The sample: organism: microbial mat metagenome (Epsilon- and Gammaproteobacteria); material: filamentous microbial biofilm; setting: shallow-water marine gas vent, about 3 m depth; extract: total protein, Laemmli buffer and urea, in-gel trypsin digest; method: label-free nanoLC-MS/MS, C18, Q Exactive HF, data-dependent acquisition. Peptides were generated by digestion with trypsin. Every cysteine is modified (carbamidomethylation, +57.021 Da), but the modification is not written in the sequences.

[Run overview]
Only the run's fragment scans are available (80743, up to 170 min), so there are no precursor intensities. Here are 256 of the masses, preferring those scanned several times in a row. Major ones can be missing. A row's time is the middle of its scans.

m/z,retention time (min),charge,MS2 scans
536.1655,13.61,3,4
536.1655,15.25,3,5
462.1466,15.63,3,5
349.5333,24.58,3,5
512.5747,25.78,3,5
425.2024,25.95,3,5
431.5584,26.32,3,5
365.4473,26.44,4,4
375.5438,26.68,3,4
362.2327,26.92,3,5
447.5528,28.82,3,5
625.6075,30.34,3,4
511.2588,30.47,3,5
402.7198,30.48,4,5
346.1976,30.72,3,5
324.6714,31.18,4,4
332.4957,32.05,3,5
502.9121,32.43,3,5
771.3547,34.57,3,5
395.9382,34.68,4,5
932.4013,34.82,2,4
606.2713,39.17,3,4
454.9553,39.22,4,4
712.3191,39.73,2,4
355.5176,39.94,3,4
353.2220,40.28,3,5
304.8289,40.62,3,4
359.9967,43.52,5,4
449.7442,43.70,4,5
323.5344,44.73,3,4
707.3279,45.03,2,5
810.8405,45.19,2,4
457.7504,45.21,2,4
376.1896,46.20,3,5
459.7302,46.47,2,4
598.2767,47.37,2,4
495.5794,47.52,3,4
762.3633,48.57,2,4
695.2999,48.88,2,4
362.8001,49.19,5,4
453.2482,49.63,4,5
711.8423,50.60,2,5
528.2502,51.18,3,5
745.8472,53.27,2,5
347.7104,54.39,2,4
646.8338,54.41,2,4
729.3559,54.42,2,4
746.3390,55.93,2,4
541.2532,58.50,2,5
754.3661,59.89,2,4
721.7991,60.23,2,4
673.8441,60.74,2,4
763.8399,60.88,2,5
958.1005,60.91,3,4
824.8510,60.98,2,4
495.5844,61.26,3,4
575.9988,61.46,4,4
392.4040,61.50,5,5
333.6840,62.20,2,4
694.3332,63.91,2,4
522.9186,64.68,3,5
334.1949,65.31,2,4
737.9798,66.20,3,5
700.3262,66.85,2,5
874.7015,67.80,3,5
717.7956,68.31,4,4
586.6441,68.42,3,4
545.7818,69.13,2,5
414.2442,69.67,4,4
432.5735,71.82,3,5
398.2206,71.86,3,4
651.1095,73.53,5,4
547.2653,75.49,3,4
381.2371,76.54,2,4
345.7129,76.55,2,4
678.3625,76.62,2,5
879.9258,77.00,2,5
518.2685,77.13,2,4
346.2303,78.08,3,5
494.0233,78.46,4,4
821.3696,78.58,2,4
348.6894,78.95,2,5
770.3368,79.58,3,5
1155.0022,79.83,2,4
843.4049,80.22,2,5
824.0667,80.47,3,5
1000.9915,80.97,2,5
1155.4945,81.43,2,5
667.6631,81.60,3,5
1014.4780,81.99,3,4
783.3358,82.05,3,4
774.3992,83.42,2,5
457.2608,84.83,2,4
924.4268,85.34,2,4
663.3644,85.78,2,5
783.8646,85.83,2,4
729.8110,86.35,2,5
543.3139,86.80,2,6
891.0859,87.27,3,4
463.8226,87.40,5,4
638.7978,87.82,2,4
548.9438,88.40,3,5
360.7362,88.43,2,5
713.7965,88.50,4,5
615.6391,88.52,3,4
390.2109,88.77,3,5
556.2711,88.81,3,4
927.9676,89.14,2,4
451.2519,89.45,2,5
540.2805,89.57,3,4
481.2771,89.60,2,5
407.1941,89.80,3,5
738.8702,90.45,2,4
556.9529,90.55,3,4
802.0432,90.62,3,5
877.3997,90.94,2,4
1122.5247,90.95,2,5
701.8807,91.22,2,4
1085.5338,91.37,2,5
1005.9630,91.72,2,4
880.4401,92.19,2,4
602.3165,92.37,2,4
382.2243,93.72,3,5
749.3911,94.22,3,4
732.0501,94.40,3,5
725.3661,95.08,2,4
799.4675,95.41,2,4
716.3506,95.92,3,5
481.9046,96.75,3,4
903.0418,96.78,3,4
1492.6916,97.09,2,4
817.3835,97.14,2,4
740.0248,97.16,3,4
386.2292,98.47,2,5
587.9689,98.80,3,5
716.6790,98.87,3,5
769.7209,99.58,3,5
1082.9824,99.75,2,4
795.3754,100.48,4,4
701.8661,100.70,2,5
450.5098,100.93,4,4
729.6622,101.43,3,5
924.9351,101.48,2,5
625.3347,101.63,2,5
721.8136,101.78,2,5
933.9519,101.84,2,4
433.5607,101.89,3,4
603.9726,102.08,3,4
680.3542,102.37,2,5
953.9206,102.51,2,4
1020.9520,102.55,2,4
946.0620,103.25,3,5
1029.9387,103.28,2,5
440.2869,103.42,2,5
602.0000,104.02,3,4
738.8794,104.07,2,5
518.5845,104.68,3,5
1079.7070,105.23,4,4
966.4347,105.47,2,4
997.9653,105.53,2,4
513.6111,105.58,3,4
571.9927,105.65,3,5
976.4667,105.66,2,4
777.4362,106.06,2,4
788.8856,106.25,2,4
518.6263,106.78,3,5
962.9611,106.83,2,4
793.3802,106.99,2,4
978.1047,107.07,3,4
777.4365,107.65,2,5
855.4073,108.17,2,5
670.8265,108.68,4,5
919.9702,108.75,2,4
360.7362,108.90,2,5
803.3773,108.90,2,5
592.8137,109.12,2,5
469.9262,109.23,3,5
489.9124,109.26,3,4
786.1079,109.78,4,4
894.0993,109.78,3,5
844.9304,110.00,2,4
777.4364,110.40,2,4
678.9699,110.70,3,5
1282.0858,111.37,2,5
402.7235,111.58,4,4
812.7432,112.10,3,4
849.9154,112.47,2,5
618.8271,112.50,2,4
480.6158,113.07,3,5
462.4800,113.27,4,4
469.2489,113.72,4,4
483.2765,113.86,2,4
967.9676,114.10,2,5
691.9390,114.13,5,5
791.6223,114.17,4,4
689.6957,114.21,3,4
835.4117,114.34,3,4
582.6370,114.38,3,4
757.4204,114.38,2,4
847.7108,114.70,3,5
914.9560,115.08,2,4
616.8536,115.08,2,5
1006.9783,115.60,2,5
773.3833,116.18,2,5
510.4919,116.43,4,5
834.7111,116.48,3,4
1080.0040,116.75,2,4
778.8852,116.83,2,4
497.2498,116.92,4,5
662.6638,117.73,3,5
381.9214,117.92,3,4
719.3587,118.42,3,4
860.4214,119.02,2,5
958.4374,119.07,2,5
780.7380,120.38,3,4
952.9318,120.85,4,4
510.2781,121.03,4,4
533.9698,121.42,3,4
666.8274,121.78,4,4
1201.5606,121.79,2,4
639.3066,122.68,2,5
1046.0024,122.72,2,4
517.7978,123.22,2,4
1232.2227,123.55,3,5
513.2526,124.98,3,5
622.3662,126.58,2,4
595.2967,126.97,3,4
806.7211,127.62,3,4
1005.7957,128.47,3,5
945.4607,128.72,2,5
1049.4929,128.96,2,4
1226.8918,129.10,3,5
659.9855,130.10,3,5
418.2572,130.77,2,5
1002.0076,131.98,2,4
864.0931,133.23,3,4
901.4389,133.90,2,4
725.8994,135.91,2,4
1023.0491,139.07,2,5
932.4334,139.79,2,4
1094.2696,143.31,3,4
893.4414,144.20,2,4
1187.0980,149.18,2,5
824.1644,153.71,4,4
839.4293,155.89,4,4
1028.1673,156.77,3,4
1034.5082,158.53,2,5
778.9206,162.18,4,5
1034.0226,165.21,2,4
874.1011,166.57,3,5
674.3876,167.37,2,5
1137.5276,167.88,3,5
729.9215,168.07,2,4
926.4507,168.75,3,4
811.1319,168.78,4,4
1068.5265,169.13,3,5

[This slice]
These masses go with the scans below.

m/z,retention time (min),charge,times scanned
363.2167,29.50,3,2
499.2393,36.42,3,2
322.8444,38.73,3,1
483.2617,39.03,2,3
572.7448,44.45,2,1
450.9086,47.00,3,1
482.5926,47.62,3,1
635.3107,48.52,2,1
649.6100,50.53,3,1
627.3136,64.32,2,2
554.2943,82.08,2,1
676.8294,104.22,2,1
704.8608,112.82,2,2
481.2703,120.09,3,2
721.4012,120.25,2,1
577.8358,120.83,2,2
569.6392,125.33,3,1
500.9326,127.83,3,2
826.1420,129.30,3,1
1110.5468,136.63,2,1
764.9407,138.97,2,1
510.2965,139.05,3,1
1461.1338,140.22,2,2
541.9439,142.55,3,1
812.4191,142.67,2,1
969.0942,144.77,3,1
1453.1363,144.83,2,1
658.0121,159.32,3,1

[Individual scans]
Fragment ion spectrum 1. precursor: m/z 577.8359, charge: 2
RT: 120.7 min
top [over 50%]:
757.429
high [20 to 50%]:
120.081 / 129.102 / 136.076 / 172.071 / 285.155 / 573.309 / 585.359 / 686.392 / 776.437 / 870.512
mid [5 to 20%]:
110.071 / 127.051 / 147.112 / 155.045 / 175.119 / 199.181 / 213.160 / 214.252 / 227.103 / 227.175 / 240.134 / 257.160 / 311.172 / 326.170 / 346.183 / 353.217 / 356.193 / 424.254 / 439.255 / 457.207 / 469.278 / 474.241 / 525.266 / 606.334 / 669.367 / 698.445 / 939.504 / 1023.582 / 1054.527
First choice: GNLLAIVQGNR
Probability correct: 99%
Assigned peaks: 757.429 = y7 | 172.071 = b2 | 686.392 = y6 | 285.155 = b3 | 870.512 = y8 | 573.309 = y5 | 175.119 = y1 | 257.160 = a3 | 474.241 = y4 | 346.183 = y3 | 155.045 = b2-NH3 | 227.175 = internal LL | 469.278 = b5 | 199.181 = internal LL-CO | 213.160 = internal IV | 669.367 = y6-NH3

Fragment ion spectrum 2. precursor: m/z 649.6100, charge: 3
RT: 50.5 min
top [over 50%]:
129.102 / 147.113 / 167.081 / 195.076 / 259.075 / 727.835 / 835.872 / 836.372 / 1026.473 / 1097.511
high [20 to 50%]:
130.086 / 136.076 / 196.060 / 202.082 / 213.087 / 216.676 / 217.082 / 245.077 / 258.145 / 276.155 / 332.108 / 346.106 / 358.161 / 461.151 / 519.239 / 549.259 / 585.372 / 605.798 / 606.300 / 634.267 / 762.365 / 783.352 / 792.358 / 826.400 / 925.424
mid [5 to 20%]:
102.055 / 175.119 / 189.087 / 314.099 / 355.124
First choice: no peptide assigned

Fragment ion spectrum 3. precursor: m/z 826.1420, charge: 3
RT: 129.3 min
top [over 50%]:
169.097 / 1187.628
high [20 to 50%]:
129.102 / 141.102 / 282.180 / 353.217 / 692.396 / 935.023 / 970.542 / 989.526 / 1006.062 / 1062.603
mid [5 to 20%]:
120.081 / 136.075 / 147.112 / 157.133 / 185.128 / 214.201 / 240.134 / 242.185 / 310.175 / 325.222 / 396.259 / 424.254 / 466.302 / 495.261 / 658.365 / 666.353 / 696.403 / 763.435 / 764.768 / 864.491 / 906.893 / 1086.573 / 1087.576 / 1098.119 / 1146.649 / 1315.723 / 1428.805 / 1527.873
First choice: no peptide assigned

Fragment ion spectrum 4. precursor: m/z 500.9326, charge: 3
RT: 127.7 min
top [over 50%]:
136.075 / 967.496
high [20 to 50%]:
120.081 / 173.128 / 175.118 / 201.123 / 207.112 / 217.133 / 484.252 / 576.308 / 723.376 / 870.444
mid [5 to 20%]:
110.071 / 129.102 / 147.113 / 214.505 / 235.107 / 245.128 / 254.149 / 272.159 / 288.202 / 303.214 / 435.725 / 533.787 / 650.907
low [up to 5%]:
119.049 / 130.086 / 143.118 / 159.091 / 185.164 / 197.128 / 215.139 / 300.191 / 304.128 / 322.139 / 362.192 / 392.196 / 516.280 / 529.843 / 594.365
First choice: YASLVPFFGSEKR
Probability correct: 99%
Assigned peaks: 136.075 = Y immonium | 967.496 = y8 | 207.112 = a2 | 723.376 = y6 | 484.252 = y8++ | 173.128 = internal SL-CO | 201.123 = internal SL | 120.081 = F immonium | 576.308 = y5 | 217.133 = internal PF-CO | 175.118 = y1 | 870.444 = y7 | 254.149 = internal ASL-H2O | 245.128 = internal PF | 235.107 = b2 | 303.214 = y2 | 435.725 = y7++ | 533.787 = y9++ | 272.159 = internal ASL | 322.139 = b3 | 304.128 = b3-H2O | 362.192 = y6++ | 300.191 = internal SLV | 197.128 = internal VP | 392.196 = internal PFF | 516.280 = b5-H2O

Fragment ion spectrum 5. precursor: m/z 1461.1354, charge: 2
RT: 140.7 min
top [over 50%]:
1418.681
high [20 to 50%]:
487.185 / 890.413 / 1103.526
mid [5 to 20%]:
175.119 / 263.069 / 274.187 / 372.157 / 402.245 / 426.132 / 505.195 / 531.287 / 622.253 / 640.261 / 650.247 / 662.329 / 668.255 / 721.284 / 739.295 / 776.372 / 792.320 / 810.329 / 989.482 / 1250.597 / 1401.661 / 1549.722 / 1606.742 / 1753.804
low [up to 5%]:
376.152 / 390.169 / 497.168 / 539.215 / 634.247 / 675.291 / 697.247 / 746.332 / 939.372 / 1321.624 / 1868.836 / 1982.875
First choice: ELM[+15.9949]DYAAENS[+27.9949]FGMPAFNVNNMEQVR
Probability correct: 90%
Assigned peaks: 1418.681 = y12 | 890.413 = y7 | 487.185 = b4-H2O | 1103.526 = y9 | 1606.742 = y14 | 721.284 = b6-H2O | 175.119 = y1 | 402.245 = y3 | 650.247 = b5-H2O | 1250.597 = y10 | 531.287 = y4 | 372.157 = b3-H2O | 776.372 = y6 | 739.295 = b6 | 989.482 = y8 | 1401.661 = y12-NH3 | 1753.804 = y15 | 662.329 = y5 | 263.069 = internal M[+15.9949]D | 668.255 = b5 | 274.187 = y2 | 640.261 = a5 | 792.320 = b7-H2O | 810.329 = b7 | 1549.722 = y13 | 426.132 = internal M[+15.9949]DY | 505.195 = b4 | 1982.875 = y17 | 376.152 = internal LM[+15.9949]D | 1868.836 = y16 | 746.332 = b7-CH4SO | 390.169 = b3 | 497.168 = internal M[+15.9949]DYA | 939.372 = b8 | 1321.624 = y11 | 539.215 = internal LM[+15.9949]DY

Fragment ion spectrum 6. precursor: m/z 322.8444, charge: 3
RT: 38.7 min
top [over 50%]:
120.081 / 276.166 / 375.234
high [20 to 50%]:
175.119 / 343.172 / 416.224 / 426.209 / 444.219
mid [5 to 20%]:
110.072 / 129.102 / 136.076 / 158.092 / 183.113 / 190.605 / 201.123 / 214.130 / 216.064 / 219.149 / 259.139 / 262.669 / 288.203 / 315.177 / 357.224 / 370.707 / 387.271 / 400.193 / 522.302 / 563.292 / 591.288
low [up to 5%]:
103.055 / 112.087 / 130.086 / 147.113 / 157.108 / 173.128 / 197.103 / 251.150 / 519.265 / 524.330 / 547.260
First choice: RGETFVTR isolated at M+1
Probability correct: 99%
Assigned peaks: 120.081 = F immonium | 375.234 = y3 | 276.166 = y2 | 175.119 = y1 | 444.219 = b4 | 343.172 = b3 | 416.224 = a4 | 426.209 = b4-H2O | 563.292 = a5 | 522.302 = y4 | 591.288 = b5 | 259.139 = y2-NH3 | 315.177 = a3 | 214.130 = b2 | 183.113 = internal VT-H2O | 158.092 = y1-NH3 | 201.123 = internal VT | 357.224 = y3-H2O | 173.128 = internal VT-CO | 112.087 = R-NH3 immonium | 197.103 = b2-NH3 | 157.108 = y1-H2O

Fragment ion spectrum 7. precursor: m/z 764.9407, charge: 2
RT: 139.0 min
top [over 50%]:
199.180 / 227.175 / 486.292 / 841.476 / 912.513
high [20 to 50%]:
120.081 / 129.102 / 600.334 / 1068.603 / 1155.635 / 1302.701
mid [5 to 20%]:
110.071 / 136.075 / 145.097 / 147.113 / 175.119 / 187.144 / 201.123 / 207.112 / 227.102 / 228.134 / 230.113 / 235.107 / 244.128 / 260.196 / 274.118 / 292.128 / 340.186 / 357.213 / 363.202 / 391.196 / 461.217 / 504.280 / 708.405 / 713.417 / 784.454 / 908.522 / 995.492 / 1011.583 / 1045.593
First choice: LLFSGVAGAINPELK
Probability correct: 99%
Assigned peaks: 912.513 = y9 | 199.180 = a2 | 486.292 = y4 | 227.175 = b2 | 841.476 = y8 | 1155.635 = y12 | 120.081 = F immonium | 600.334 = y5 | 1068.603 = y11 | 1302.701 = y13 | 129.102 = y1-H2O | 235.107 = internal FS | 260.196 = y2 | 713.417 = y6 | 1011.583 = y10 | 227.102 = internal PE | 274.118 = internal FSG-H2O | 340.186 = internal PEL | 244.128 = internal SGV | 147.113 = y1 | 784.454 = y7 | 207.112 = internal FS-CO | 228.134 = internal IN | 292.128 = internal FSG | 391.196 = internal FSGV

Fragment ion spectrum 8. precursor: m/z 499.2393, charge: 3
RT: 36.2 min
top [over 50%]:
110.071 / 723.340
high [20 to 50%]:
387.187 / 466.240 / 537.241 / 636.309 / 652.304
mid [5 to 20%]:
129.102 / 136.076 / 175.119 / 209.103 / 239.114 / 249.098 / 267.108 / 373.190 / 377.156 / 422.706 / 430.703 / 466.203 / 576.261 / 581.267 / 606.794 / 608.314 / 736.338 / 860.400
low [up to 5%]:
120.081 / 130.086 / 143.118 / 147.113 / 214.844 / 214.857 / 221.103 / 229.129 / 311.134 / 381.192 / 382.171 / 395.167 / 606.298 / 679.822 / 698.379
First choice: HEQAAVHAADGFSR
Probability correct: 99%
Assigned peaks: 110.071 = H immonium | 723.340 = y7 | 636.309 = b6 | 466.240 = y4 | 652.304 = y6 | 387.187 = b7++ | 537.241 = b5 | 860.400 = y8 | 430.703 = y8++ | 267.108 = b2 | 581.267 = y5 | 175.119 = y1 | 209.103 = internal HA | 608.314 = a6 | 466.203 = b4 | 239.114 = a2 | 606.794 = y12-NH3++ | 422.706 = b8++ | 249.098 = b2-H2O | 377.156 = b3-H2O | 395.167 = b3 | 120.081 = F immonium | 606.298 = y12-H2O++ | 679.822 = y13++

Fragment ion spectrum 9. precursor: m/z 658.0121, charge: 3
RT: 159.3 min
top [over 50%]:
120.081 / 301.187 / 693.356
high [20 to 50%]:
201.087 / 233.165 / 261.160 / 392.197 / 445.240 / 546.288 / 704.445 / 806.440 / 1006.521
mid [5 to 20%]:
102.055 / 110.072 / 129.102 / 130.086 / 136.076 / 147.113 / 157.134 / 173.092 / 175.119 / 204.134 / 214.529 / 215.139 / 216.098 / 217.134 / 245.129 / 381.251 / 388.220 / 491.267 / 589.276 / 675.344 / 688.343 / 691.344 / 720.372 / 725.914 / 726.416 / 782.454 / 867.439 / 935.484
First choice: FLSQPFFVAEIFTGSPGK
Probability correct: 99%
Assigned peaks: 120.081 = F immonium | 301.187 = y3 | 693.356 = y7 | 546.288 = y6 | 233.165 = a2 | 445.240 = y5 | 261.160 = b2 | 806.440 = y8 | 392.197 = internal PFF | 201.087 = internal AE | 1006.521 = y10 | 245.129 = internal PF | 129.102 = y1-H2O | 935.484 = y9 | 867.439 = b7 | 147.113 = y1 | 388.220 = y4 | 217.134 = internal PF-CO | 204.134 = y2 | 675.344 = y7-H2O | 691.344 = internal PFFVAE | 173.092 = internal AE-CO | 720.372 = b6 | 102.055 = E immonium | 491.267 = internal PFFV | 130.086 = y1-NH3 | 216.098 = internal SQ

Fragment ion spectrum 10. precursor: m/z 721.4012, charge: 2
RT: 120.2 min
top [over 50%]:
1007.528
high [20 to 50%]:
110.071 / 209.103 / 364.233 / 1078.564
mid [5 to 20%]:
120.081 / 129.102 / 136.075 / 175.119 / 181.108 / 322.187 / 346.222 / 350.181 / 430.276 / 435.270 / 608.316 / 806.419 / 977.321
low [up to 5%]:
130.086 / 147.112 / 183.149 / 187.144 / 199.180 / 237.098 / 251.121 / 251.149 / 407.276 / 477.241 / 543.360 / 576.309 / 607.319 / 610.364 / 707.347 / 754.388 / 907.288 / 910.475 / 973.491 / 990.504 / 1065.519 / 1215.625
First choice: LLHAPGVFFSPTR
Probability correct: 99%
Assigned peaks: 1007.528 = y9 | 364.233 = b3 | 1078.564 = y10 | 209.103 = internal HA | 110.071 = H immonium | 435.270 = b4 | 181.108 = internal HA-CO | 175.119 = y1 | 346.222 = b3-H2O | 608.316 = y11++ | 322.187 = internal LHA | 120.081 = F immonium | 754.388 = y6 | 1215.625 = y11 | 407.276 = a4 | 910.475 = y8 | 251.149 = internal LH | 199.180 = a2 | 990.504 = y9-NH3 | 607.319 = y5

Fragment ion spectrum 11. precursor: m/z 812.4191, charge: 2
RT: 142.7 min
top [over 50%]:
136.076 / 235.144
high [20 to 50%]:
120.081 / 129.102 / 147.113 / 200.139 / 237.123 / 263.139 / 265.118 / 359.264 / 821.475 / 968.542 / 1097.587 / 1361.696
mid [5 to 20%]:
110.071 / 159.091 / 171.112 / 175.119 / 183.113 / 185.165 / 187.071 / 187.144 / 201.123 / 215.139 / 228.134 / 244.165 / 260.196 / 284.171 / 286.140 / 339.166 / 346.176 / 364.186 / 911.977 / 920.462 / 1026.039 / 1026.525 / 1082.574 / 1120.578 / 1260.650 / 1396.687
First choice: QVEFSLFDFNLHK
Probability correct: 70%
Assigned peaks: 120.081 = F immonium | 147.113 = y1 | 129.102 = y1-H2O | 200.139 = a2 | 1120.578 = y9 | 920.462 = y7 | 110.071 = H immonium | 228.134 = b2 | 284.171 = y2 | 339.166 = b3-H2O | 1396.687 = y11

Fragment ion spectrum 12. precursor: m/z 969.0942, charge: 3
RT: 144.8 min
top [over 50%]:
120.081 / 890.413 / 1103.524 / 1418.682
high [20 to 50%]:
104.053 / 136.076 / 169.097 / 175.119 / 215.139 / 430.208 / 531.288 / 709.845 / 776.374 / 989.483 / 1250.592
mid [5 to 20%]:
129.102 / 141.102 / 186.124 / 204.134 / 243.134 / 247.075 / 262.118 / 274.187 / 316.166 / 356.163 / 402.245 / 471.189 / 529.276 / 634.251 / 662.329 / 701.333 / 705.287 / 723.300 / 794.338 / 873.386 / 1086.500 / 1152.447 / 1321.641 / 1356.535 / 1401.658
First choice: not identified

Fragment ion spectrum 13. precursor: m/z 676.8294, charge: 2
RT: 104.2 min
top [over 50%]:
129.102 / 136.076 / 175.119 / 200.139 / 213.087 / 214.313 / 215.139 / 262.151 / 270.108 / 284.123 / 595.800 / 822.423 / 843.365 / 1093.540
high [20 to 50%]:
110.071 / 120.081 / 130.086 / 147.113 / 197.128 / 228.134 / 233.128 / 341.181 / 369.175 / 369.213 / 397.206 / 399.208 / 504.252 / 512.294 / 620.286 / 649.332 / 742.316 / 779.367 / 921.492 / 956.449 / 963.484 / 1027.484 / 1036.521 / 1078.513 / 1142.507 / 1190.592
First choice: IPDALTFM[+15.9949]ASDR
Probability correct: 99%
Assigned peaks: 843.365 = y7 | 175.119 = y1 | 779.367 = y7-CH4SO | 120.081 = F immonium | 397.206 = b4 | 742.316 = y6 | 1078.513 = y10-CH4SO | 369.213 = a4 | 1142.507 = y10 | 620.286 = y11++ | 1027.484 = y9 | 956.449 = y8 | 963.484 = y9-CH4SO

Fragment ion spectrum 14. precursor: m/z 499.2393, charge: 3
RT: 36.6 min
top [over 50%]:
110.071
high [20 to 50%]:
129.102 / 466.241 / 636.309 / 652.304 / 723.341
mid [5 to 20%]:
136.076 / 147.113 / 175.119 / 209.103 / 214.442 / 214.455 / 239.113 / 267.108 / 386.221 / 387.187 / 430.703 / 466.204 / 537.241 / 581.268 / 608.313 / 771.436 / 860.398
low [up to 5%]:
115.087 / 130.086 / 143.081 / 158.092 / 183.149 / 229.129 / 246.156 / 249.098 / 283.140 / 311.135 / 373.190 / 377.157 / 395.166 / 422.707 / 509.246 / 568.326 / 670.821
The same precursor as scan 8 and at about the same time. Recurring here: that scan's b8++, y1, y4, y5, y6, y7, y8 and y8++.
First choice: HEQAAVHAADGFSR
Probability correct: 99%
Assigned peaks: 110.071 = H immonium | 723.341 = y7 | 466.241 = y4 | 636.309 = b6 | 652.304 = y6 | 537.241 = b5 | 175.119 = y1 | 387.187 = b7++ | 860.398 = y8 | 267.108 = b2 | 581.268 = y5 | 430.703 = y8++ | 608.313 = a6 | 239.113 = a2 | 466.204 = b4 | 209.103 = internal HA | 395.166 = b3 | 422.707 = b8++ | 249.098 = b2-H2O | 158.092 = y1-NH3 | 377.157 = b3-H2O | 115.087 = internal AA-CO | 670.821 = y13-H2O++ | 509.246 = a5 | 143.081 = internal AA

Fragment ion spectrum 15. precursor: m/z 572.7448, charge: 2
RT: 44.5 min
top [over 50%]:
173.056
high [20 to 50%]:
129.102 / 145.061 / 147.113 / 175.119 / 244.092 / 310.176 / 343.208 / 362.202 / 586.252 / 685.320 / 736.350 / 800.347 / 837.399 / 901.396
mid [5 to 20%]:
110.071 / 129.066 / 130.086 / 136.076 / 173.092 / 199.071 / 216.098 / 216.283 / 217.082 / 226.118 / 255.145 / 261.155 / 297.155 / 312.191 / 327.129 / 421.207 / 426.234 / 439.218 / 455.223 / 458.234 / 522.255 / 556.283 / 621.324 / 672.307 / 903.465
First choice: DGATDVM[+15.9949]EYK
Probability correct: 99%
Assigned peaks: 173.056 = b2 | 129.102 = y1-H2O | 800.347 = y6 | 901.396 = y7 | 837.399 = y7-CH4SO | 147.113 = y1 | 586.252 = y4 | 244.092 = b3 | 736.350 = y6-CH4SO | 145.061 = a2 | 310.176 = y2 | 685.320 = y5 | 136.076 = Y immonium | 130.086 = y1-NH3 | 199.071 = internal TD-H2O | 621.324 = y5-CH4SO | 216.098 = a3 | 439.218 = y3 | 522.255 = y4-CH4SO | 327.129 = b4-H2O | 217.082 = internal TD | 173.092 = internal AT | 421.207 = y3-H2O | 129.066 = internal GA

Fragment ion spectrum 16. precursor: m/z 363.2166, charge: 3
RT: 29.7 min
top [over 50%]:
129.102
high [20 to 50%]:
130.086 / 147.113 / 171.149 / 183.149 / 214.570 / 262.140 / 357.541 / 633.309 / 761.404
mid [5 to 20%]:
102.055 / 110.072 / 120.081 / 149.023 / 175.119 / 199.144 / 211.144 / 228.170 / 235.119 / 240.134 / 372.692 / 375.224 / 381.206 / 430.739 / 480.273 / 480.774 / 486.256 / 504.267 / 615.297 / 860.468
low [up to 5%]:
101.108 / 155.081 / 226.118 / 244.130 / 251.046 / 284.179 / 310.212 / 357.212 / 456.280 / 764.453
First choice: KVVKEELDK
Probability correct: 99%
Assigned peaks: 129.102 = y1-H2O | 761.404 = y6 | 171.149 = internal VV-CO | 633.309 = y5 | 147.113 = y1 | 130.086 = y1-NH3 | 262.140 = y2 | 357.541 = precursor-NH3+++ | 430.739 = y7++ | 504.267 = y4 | 615.297 = y5-H2O | 381.206 = y6++ | 372.692 = y6-NH3++ | 375.224 = y3 | 480.774 = y8++ M+1 | 480.273 = y8++ | 211.144 = b2-NH3 | 228.170 = b2 | 860.468 = y7 | 486.256 = y4-H2O | 199.144 = internal VV | 102.055 = E immonium | 310.212 = b3-NH3 | 357.212 = b6++ | 244.130 = y2-H2O | 284.179 = b5-NH3++ | 101.108 = a1 | 456.280 = internal VVKE

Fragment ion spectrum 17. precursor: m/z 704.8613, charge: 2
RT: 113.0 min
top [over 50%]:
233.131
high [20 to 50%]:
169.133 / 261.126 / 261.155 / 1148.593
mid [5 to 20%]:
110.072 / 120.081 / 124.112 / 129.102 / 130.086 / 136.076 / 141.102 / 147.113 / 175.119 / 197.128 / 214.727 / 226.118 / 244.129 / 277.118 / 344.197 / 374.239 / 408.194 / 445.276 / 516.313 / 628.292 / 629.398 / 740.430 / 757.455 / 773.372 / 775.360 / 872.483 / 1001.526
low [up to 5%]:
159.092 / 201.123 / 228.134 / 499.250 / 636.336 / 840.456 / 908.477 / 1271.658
First choice: M[+15.9949]IFEDQLAAIKN
Probability correct: 99%
Assigned peaks: 233.131 = a2 | 1148.593 = y10 | 261.126 = b2 | 261.155 = y2 | 445.276 = y4 | 1001.526 = y9 | 120.081 = F immonium | 516.313 = y5 | 408.194 = b3 | 872.483 = y8 | 374.239 = y3 | 629.398 = y6 | 197.128 = b2-CH4SO | 344.197 = b3-CH4SO | 757.455 = y7 | 277.118 = internal FE | 244.129 = y2-NH3 | 740.430 = y7-NH3

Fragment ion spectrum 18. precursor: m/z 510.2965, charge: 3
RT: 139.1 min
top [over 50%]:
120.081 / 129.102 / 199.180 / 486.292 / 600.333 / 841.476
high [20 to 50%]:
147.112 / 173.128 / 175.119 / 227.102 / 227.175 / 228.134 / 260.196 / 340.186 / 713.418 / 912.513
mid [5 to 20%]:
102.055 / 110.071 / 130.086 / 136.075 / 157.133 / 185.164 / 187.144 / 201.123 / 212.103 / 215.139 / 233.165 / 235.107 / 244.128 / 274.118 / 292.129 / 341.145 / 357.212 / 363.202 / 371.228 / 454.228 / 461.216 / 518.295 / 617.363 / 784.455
The same neutral mass as scan 7, in a different charge state and at about the same time. Recurring here: that scan's y1, y2, y4, y5, y6, y7, y8 and y9.
First choice: LLFSGVAGAINPELK
Probability correct: 99%
Assigned peaks: 486.292 = y4 | 120.081 = F immonium | 600.333 = y5 | 199.180 = a2 | 841.476 = y8 | 129.102 = y1-H2O | 260.196 = y2 | 713.418 = y6 | 227.175 = b2 | 912.513 = y9 | 227.102 = internal PE | 147.112 = y1 | 340.186 = internal PEL | 228.134 = internal IN | 274.118 = internal FSG-H2O | 212.103 = internal NP | 292.129 = internal FSG | 130.086 = y1-NH3 | 102.055 = E immonium | 341.145 = internal NPE | 235.107 = internal FS | 244.128 = internal SGV | 357.212 = y6++ | 454.228 = internal INPE | 784.455 = y7 | 617.363 = b6 | 371.228 = y3-H2O | 518.295 = b5

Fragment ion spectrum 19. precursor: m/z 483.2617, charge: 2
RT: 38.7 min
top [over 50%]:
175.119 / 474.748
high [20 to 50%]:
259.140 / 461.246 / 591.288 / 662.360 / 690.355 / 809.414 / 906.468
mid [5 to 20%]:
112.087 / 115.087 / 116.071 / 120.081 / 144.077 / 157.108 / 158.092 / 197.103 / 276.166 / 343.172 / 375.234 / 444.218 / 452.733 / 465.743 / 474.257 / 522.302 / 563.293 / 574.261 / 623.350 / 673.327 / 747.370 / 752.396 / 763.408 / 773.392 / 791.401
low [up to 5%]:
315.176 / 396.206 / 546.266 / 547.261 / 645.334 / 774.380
First choice: RGETFVTR
Probability correct: 99%
Assigned peaks: 474.748 = precursor-NH3++ | 175.119 = y1 | 809.414 = y7 | 690.355 = b6 | 591.288 = b5 | 662.360 = a6 | 259.140 = y2-NH3 | 623.350 = y5 | 791.401 = b7 | 763.408 = a7 | 158.092 = y1-NH3 | 574.261 = b5-NH3 | 474.257 = precursor-H2O++ | 157.108 = y1-H2O | 112.087 = R-NH3 immonium | 120.081 = F immonium | 752.396 = y6 | 343.172 = b3 | 444.218 = b4 | 563.293 = a5 | 673.327 = b6-NH3 | 522.302 = y4 | 773.392 = b7-H2O | 276.166 = y2 | 375.234 = y3 | 197.103 = b2-NH3 | 774.380 = b7-NH3 | 315.176 = a3 | 396.206 = b7++

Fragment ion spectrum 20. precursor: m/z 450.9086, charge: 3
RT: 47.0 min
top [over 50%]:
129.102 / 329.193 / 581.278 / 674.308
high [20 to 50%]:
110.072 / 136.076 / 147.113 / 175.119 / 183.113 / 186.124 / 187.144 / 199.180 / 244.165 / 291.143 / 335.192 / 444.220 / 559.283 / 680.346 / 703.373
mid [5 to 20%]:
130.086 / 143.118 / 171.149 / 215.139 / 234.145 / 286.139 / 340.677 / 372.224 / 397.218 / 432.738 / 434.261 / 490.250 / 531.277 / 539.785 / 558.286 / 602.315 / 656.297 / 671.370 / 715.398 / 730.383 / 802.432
First choice: KGSVDALVHDGPR
Probability correct: 99%
Assigned peaks: 329.193 = y3 | 581.278 = y5 | 291.143 = y5++ | 110.072 = H immonium | 175.119 = y1 | 444.220 = y4 | 680.346 = y6 | 186.124 = b2 | 531.277 = b11-H2O++ | 286.139 = internal VDA | 490.250 = y9++ | 340.677 = y6++ | 671.370 = b7 | 372.224 = b4 | 539.785 = y10++ | 397.218 = y7++ | 558.286 = b6 | 432.738 = y8++

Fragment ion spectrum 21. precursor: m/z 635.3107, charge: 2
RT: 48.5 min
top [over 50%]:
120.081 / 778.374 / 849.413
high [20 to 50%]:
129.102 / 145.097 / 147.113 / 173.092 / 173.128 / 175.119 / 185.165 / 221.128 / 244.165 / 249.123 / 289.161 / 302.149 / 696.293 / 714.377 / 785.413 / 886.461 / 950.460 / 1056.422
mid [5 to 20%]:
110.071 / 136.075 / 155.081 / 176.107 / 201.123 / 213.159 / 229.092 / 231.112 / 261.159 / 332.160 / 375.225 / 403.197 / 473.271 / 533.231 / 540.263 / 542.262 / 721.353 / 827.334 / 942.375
First choice: ATFTAGTM[+15.9949]TGAPK
Probability correct: 99%
Assigned peaks: 120.081 = F immonium | 778.374 = y8 | 849.413 = y9 | 244.165 = y2 | 221.128 = internal TF-CO | 714.377 = y8-CH4SO | 950.460 = y10 | 785.413 = y9-CH4SO | 173.092 = b2 | 129.102 = y1-H2O | 302.149 = b3-H2O | 886.461 = y10-CH4SO | 145.097 = a2 | 249.123 = internal TF | 147.113 = y1 | 403.197 = b4-H2O | 231.112 = internal TF-H2O | 473.271 = y5 | 540.263 = y11-H2O++ | 155.081 = b2-H2O | 721.353 = y7

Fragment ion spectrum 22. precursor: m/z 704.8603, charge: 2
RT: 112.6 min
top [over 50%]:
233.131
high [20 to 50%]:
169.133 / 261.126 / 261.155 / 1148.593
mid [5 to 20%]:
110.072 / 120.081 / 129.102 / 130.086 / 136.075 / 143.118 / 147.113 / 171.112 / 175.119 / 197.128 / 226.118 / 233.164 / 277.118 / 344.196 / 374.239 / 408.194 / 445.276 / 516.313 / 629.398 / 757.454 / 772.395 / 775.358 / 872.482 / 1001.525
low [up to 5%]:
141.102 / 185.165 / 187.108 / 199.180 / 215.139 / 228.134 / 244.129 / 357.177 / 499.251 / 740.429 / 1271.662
Same precursor as scan 17 and at about the same time. The peaks in common include scan 17's y3, y4, y5, y6, y7, y8, y9 and y10.
First choice: M[+15.9949]IFEDQLAAIKN
Probability correct: 99%
Assigned peaks: 233.131 = a2 | 1148.593 = y10 | 261.126 = b2 | 261.155 = y2 | 445.276 = y4 | 120.081 = F immonium | 516.313 = y5 | 1001.525 = y9 | 408.194 = b3 | 872.482 = y8 | 374.239 = y3 | 629.398 = y6 | 344.196 = b3-CH4SO | 757.454 = y7 | 197.128 = b2-CH4SO | 277.118 = internal FE | 244.129 = y2-NH3 | 740.429 = y7-NH3 | 357.177 = internal DQL

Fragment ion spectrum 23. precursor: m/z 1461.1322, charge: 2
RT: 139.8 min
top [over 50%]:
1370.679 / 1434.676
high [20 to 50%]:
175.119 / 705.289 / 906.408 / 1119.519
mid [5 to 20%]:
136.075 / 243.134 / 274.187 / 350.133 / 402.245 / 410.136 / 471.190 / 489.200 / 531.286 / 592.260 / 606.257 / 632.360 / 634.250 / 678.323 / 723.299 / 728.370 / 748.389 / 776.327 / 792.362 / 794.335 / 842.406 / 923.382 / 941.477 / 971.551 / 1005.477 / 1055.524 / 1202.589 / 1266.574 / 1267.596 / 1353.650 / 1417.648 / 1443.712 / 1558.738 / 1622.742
The same precursor as scan 5. A modification may sit on another residue here, which would move the fragments between the two sites. Recurring here: that scan's y1, y2, y3 and y4.
First choice: ELMDYAAENS[+27.9949]FGMPAFNVNNM[+15.9949]EQVR
Probability correct: 85%
Assigned peaks: 1434.676 = y12 | 1370.679 = y12-CH4SO | 906.408 = y7 | 1119.519 = y9 | 705.289 = b6-H2O | 175.119 = y1 | 1622.742 = y14 | 471.190 = b4-H2O | 842.406 = y7-CH4SO | 634.250 = b5-H2O | 1055.524 = y9-CH4SO | 1005.477 = y8 | 792.362 = y6 | 723.299 = b6 | 1558.738 = y14-CH4SO | 489.200 = b4 | 1417.648 = y12-NH3 | 402.245 = y3 | 776.327 = b7-H2O | 794.335 = b7 | 1202.589 = y10-CH4SO | 941.477 = y8-CH4SO | 243.134 = b2 | 350.133 = internal DYA | 678.323 = y5 | 274.187 = y2 | 923.382 = b8 | 531.286 = y4 | 136.075 = Y immonium | 410.136 = internal MDY | 728.370 = y6-CH4SO

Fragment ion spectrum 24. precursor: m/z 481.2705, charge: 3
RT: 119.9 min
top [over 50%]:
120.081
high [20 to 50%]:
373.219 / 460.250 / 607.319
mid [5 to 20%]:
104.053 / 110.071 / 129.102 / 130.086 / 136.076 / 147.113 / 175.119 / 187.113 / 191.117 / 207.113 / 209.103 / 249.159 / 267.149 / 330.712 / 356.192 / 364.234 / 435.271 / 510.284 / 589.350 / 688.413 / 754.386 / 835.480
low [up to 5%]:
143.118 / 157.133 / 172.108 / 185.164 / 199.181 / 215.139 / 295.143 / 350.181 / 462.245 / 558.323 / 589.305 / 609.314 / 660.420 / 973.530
Same neutral mass as scan 10, at another charge and at about the same time. The peaks in common include that scan's b3, b4, y1, y5 and y6.
First choice: LLHAPGVFFSPTR
Probability correct: 99%
Assigned peaks: 120.081 = F immonium | 460.250 = y4 | 607.319 = y5 | 373.219 = y3 | 435.271 = b4 | 688.413 = b7 | 364.234 = b3 | 110.071 = H immonium | 754.386 = y6 | 175.119 = y1 | 209.103 = internal HA | 267.149 = internal FF-CO | 835.480 = b8 | 589.350 = b6 | 187.113 = y3++ | 356.192 = y3-NH3 | 660.420 = a7 | 199.181 = a2 | 589.305 = y5-H2O | 295.143 = internal FF

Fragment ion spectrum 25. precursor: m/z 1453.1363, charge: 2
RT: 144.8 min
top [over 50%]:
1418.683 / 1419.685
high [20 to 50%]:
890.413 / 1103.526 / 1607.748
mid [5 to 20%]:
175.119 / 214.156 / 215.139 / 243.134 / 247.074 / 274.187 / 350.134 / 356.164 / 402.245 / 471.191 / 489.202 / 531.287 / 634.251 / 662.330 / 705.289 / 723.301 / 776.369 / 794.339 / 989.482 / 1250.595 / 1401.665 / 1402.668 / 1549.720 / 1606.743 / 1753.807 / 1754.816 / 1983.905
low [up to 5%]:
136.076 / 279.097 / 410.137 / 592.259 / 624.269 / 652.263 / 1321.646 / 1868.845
Relative to scan 23, this peptide measures about 15.99 Da lighter. Recurring here: that scan's b2, b4, b6, b7, y1, y2, y3 and y4. Moved by the same mass: that scan's y5 to 662.330, y6 to 776.369, y7 to 890.413, y8 to 989.482, y9 to 1103.526.
First choice: ELMDYAAENS[+27.9949]FGMPAFNVNNMEQVR
Probability correct: 90%
Assigned peaks: 1419.685 = y12 M+1 | 1418.683 = y12 | 890.413 = y7 | 1103.526 = y9 | 1607.748 = y14 M+1 | 175.119 = y1 | 402.245 = y3 | 1250.595 = y10 | 1606.743 = y14 | 705.289 = b6-H2O | 471.191 = b4-H2O | 634.251 = b5-H2O | 989.482 = y8 | 531.287 = y4 | 1754.816 = y15 M+1 | 662.330 = y5 | 723.301 = b6 | 776.369 = y6 | 1402.668 = y12-NH3 M+1 | 489.202 = b4 | 247.074 = internal MD | 274.187 = y2 | 243.134 = b2 | 1401.665 = y12-NH3 | 1549.720 = y13 | 794.339 = b7 | 350.134 = internal DYA | 1753.807 = y15 | 215.139 = a2 | 356.164 = b3-H2O | 136.076 = Y immonium | 410.137 = internal MDY | 652.263 = b5 | 279.097 = internal DY | 1868.845 = y16 | 624.269 = a5

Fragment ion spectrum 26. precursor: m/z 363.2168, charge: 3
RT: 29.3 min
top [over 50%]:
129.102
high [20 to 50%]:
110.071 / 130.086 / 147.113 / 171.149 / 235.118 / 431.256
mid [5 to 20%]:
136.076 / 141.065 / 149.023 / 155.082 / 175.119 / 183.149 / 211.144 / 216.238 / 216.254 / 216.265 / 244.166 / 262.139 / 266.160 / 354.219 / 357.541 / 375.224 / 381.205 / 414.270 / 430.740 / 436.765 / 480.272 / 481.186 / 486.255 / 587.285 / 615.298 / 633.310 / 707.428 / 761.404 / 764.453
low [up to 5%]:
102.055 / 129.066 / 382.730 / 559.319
Same precursor as scan 16 and at about the same time. The peaks in common include that scan's y1, y2, y3, y5, y6, y6++, y7++ and y8++.
First choice: KVVKEELDK
Probability correct: 99%
Assigned peaks: 129.102 = y1-H2O | 147.113 = y1 | 130.086 = y1-NH3 | 761.404 = y6 | 633.310 = y5 | 262.139 = y2 | 480.272 = y8++ | 381.205 = y6++ | 357.541 = precursor-NH3+++ | 211.144 = b2-NH3 | 375.224 = y3 | 615.298 = y5-H2O | 430.740 = y7++ | 486.255 = y4-H2O | 102.055 = E immonium

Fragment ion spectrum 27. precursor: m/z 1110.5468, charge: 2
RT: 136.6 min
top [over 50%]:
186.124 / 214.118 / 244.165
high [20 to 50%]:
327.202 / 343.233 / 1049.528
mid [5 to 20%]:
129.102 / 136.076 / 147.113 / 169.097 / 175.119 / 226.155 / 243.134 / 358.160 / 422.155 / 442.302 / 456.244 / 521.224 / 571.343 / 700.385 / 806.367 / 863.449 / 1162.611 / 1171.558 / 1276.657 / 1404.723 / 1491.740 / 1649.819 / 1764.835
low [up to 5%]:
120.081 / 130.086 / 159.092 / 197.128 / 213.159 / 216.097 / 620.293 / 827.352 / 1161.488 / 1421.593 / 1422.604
First choice: unknown

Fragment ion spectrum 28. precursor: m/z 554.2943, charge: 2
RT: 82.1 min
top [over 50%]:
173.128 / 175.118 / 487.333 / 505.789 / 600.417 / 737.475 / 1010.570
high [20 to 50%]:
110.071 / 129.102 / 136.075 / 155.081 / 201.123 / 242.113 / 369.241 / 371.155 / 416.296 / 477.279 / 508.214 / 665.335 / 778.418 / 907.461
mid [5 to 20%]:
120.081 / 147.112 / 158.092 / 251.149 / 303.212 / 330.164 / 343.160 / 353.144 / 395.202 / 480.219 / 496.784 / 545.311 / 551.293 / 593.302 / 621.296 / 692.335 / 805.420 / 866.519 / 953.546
First choice: SLEINGVGYR
Probability correct: 99%
Assigned peaks: 175.118 = y1 | 173.128 = a2 | 201.123 = b2 | 907.461 = y8 | 778.418 = y7 | 665.335 = y6 | 136.075 = Y immonium | 395.202 = y3 | 330.164 = b3 | 158.092 = y1-NH3 | 551.293 = y5

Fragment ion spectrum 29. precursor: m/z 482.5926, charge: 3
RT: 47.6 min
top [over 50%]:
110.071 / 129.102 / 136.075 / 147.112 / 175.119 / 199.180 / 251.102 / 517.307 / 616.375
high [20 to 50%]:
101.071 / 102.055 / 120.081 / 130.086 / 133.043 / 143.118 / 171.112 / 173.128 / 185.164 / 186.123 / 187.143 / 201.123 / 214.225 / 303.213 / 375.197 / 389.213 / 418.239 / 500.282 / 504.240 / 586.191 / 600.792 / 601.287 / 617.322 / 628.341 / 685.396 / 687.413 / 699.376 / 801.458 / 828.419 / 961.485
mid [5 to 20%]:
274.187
First choice: IIQECNAVVDRK isolated at M+1
Probability correct: 99%
Assigned peaks: 129.102 = y1-H2O | 199.180 = a2 | 517.307 = y4 | 147.112 = y1 | 616.375 = y5 | 601.287 = y10-NH3++ | 600.792 = y10-H2O++ | 130.086 = y1-NH3 | 500.282 = y4-NH3 | 303.213 = y2 | 418.239 = y3 | 801.458 = y7 | 102.055 = E immonium | 961.485 = y8 | 687.413 = y6 | 101.071 = Q immonium | 133.043 = C(cam) immonium

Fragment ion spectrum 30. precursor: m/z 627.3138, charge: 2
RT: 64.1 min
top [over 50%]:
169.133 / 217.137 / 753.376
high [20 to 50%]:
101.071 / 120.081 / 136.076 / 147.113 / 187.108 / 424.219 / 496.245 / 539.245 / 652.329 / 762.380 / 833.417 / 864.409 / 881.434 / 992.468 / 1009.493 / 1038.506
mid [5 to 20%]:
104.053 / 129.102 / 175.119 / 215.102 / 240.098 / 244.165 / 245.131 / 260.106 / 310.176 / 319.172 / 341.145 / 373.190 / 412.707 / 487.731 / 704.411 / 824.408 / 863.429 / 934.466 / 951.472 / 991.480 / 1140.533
Compared with scan 21, the neutral mass is about 15.99 Da lighter. Shared peaks include that scan's y1 and y2. Moved by the same mass: scan 21's y8 to 762.380, y9 to 833.417, y10 to 934.466.
First choice: ATFTAGTMTGAPK
Probability correct: 90%
Assigned peaks: 120.081 = F immonium | 762.380 = y8 | 833.417 = y9 | 147.113 = y1 | 934.466 = y10 | 244.165 = y2 | 129.102 = y1-H2O | 104.053 = M immonium

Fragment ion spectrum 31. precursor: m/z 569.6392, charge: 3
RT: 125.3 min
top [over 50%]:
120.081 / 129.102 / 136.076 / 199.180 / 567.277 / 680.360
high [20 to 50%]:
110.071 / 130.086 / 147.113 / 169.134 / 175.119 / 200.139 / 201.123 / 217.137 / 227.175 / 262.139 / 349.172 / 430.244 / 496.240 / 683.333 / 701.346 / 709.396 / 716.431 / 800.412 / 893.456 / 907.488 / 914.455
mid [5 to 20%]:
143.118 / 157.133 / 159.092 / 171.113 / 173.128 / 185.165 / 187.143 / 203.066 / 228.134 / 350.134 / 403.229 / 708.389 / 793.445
First choice: GKDVETAVNILAFSDK
Probability correct: 99%
Assigned peaks: 567.277 = y5 | 680.360 = y6 | 120.081 = F immonium | 129.102 = y1-H2O | 199.180 = internal IL-CO | 701.346 = b7 | 496.240 = y4 | 147.113 = y1 | 914.455 = b9 | 349.172 = y3 | 907.488 = y8 | 200.139 = internal NI-CO | 683.333 = b7-H2O | 227.175 = internal IL | 262.139 = y2 | 130.086 = y1-NH3 | 800.412 = b8 | 143.118 = internal AV-CO | 793.445 = y7 | 171.113 = internal AV | 350.134 = internal FSD | 203.066 = internal SD | 228.134 = internal NI

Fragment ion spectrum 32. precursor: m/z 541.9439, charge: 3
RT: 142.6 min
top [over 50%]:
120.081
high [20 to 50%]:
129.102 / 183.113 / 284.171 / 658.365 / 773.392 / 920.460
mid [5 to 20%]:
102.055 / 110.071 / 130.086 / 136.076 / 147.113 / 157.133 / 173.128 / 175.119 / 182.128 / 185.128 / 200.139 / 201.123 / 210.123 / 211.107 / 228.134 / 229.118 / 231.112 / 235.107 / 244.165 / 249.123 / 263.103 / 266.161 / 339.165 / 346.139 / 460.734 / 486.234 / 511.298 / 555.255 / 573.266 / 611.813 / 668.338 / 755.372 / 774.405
First choice: QVEFSLFDFNLHK
Probability correct: 99%
Assigned peaks: 120.081 = F immonium | 183.113 = internal SL-H2O | 773.392 = y6 | 920.460 = y7 | 658.365 = y5 | 129.102 = y1-H2O | 284.171 = y2 | 173.128 = internal SL-CO | 200.139 = a2 | 201.123 = internal SL | 573.266 = b5-H2O | 110.071 = H immonium | 147.113 = y1 | 235.107 = internal FS | 211.107 = b2-NH3 | 511.298 = y4 | 460.734 = y7++ | 266.161 = y2-H2O | 102.055 = E immonium | 263.103 = internal FD | 210.123 = b2-H2O | 339.165 = b3-H2O | 229.118 = internal VE | 486.234 = b4-H2O | 228.134 = b2 | 130.086 = y1-NH3

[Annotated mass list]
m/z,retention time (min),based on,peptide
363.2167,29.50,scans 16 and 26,KVVKEELDK
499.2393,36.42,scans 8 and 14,HEQAAVHAADGFSR
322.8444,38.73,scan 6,RGETFVTR isolated at M+1
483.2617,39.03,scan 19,RGETFVTR
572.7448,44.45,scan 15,DGATDVM[+15.9949]EYK
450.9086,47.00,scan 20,KGSVDALVHDGPR
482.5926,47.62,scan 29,IIQECNAVVDRK isolated at M+1
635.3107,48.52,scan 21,ATFTAGTM[+15.9949]TGAPK
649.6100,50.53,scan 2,unassigned
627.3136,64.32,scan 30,ATFTAGTMTGAPK
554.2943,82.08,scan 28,SLEINGVGYR
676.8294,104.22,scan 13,IPDALTFM[+15.9949]ASDR
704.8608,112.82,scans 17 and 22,M[+15.9949]IFEDQLAAIKN
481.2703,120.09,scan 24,LLHAPGVFFSPTR
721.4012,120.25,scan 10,LLHAPGVFFSPTR
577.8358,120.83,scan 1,GNLLAIVQGNR
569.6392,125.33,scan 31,GKDVETAVNILAFSDK
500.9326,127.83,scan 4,YASLVPFFGSEKR
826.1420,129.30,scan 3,unassigned
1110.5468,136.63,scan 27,unassigned
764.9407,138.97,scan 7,LLFSGVAGAINPELK
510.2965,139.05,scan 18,LLFSGVAGAINPELK
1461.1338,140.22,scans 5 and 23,ELM[+15.9949]DYAAENS[+27.9949]FGMPAFNVNNMEQVR
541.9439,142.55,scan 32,QVEFSLFDFNLHK
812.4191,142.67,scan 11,QVEFSLFDFNLHK (uncertain)
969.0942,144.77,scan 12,unassigned
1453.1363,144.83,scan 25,ELMDYAAENS[+27.9949]FGMPAFNVNNMEQVR
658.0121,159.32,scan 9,FLSQPFFVAEIFTGSPGK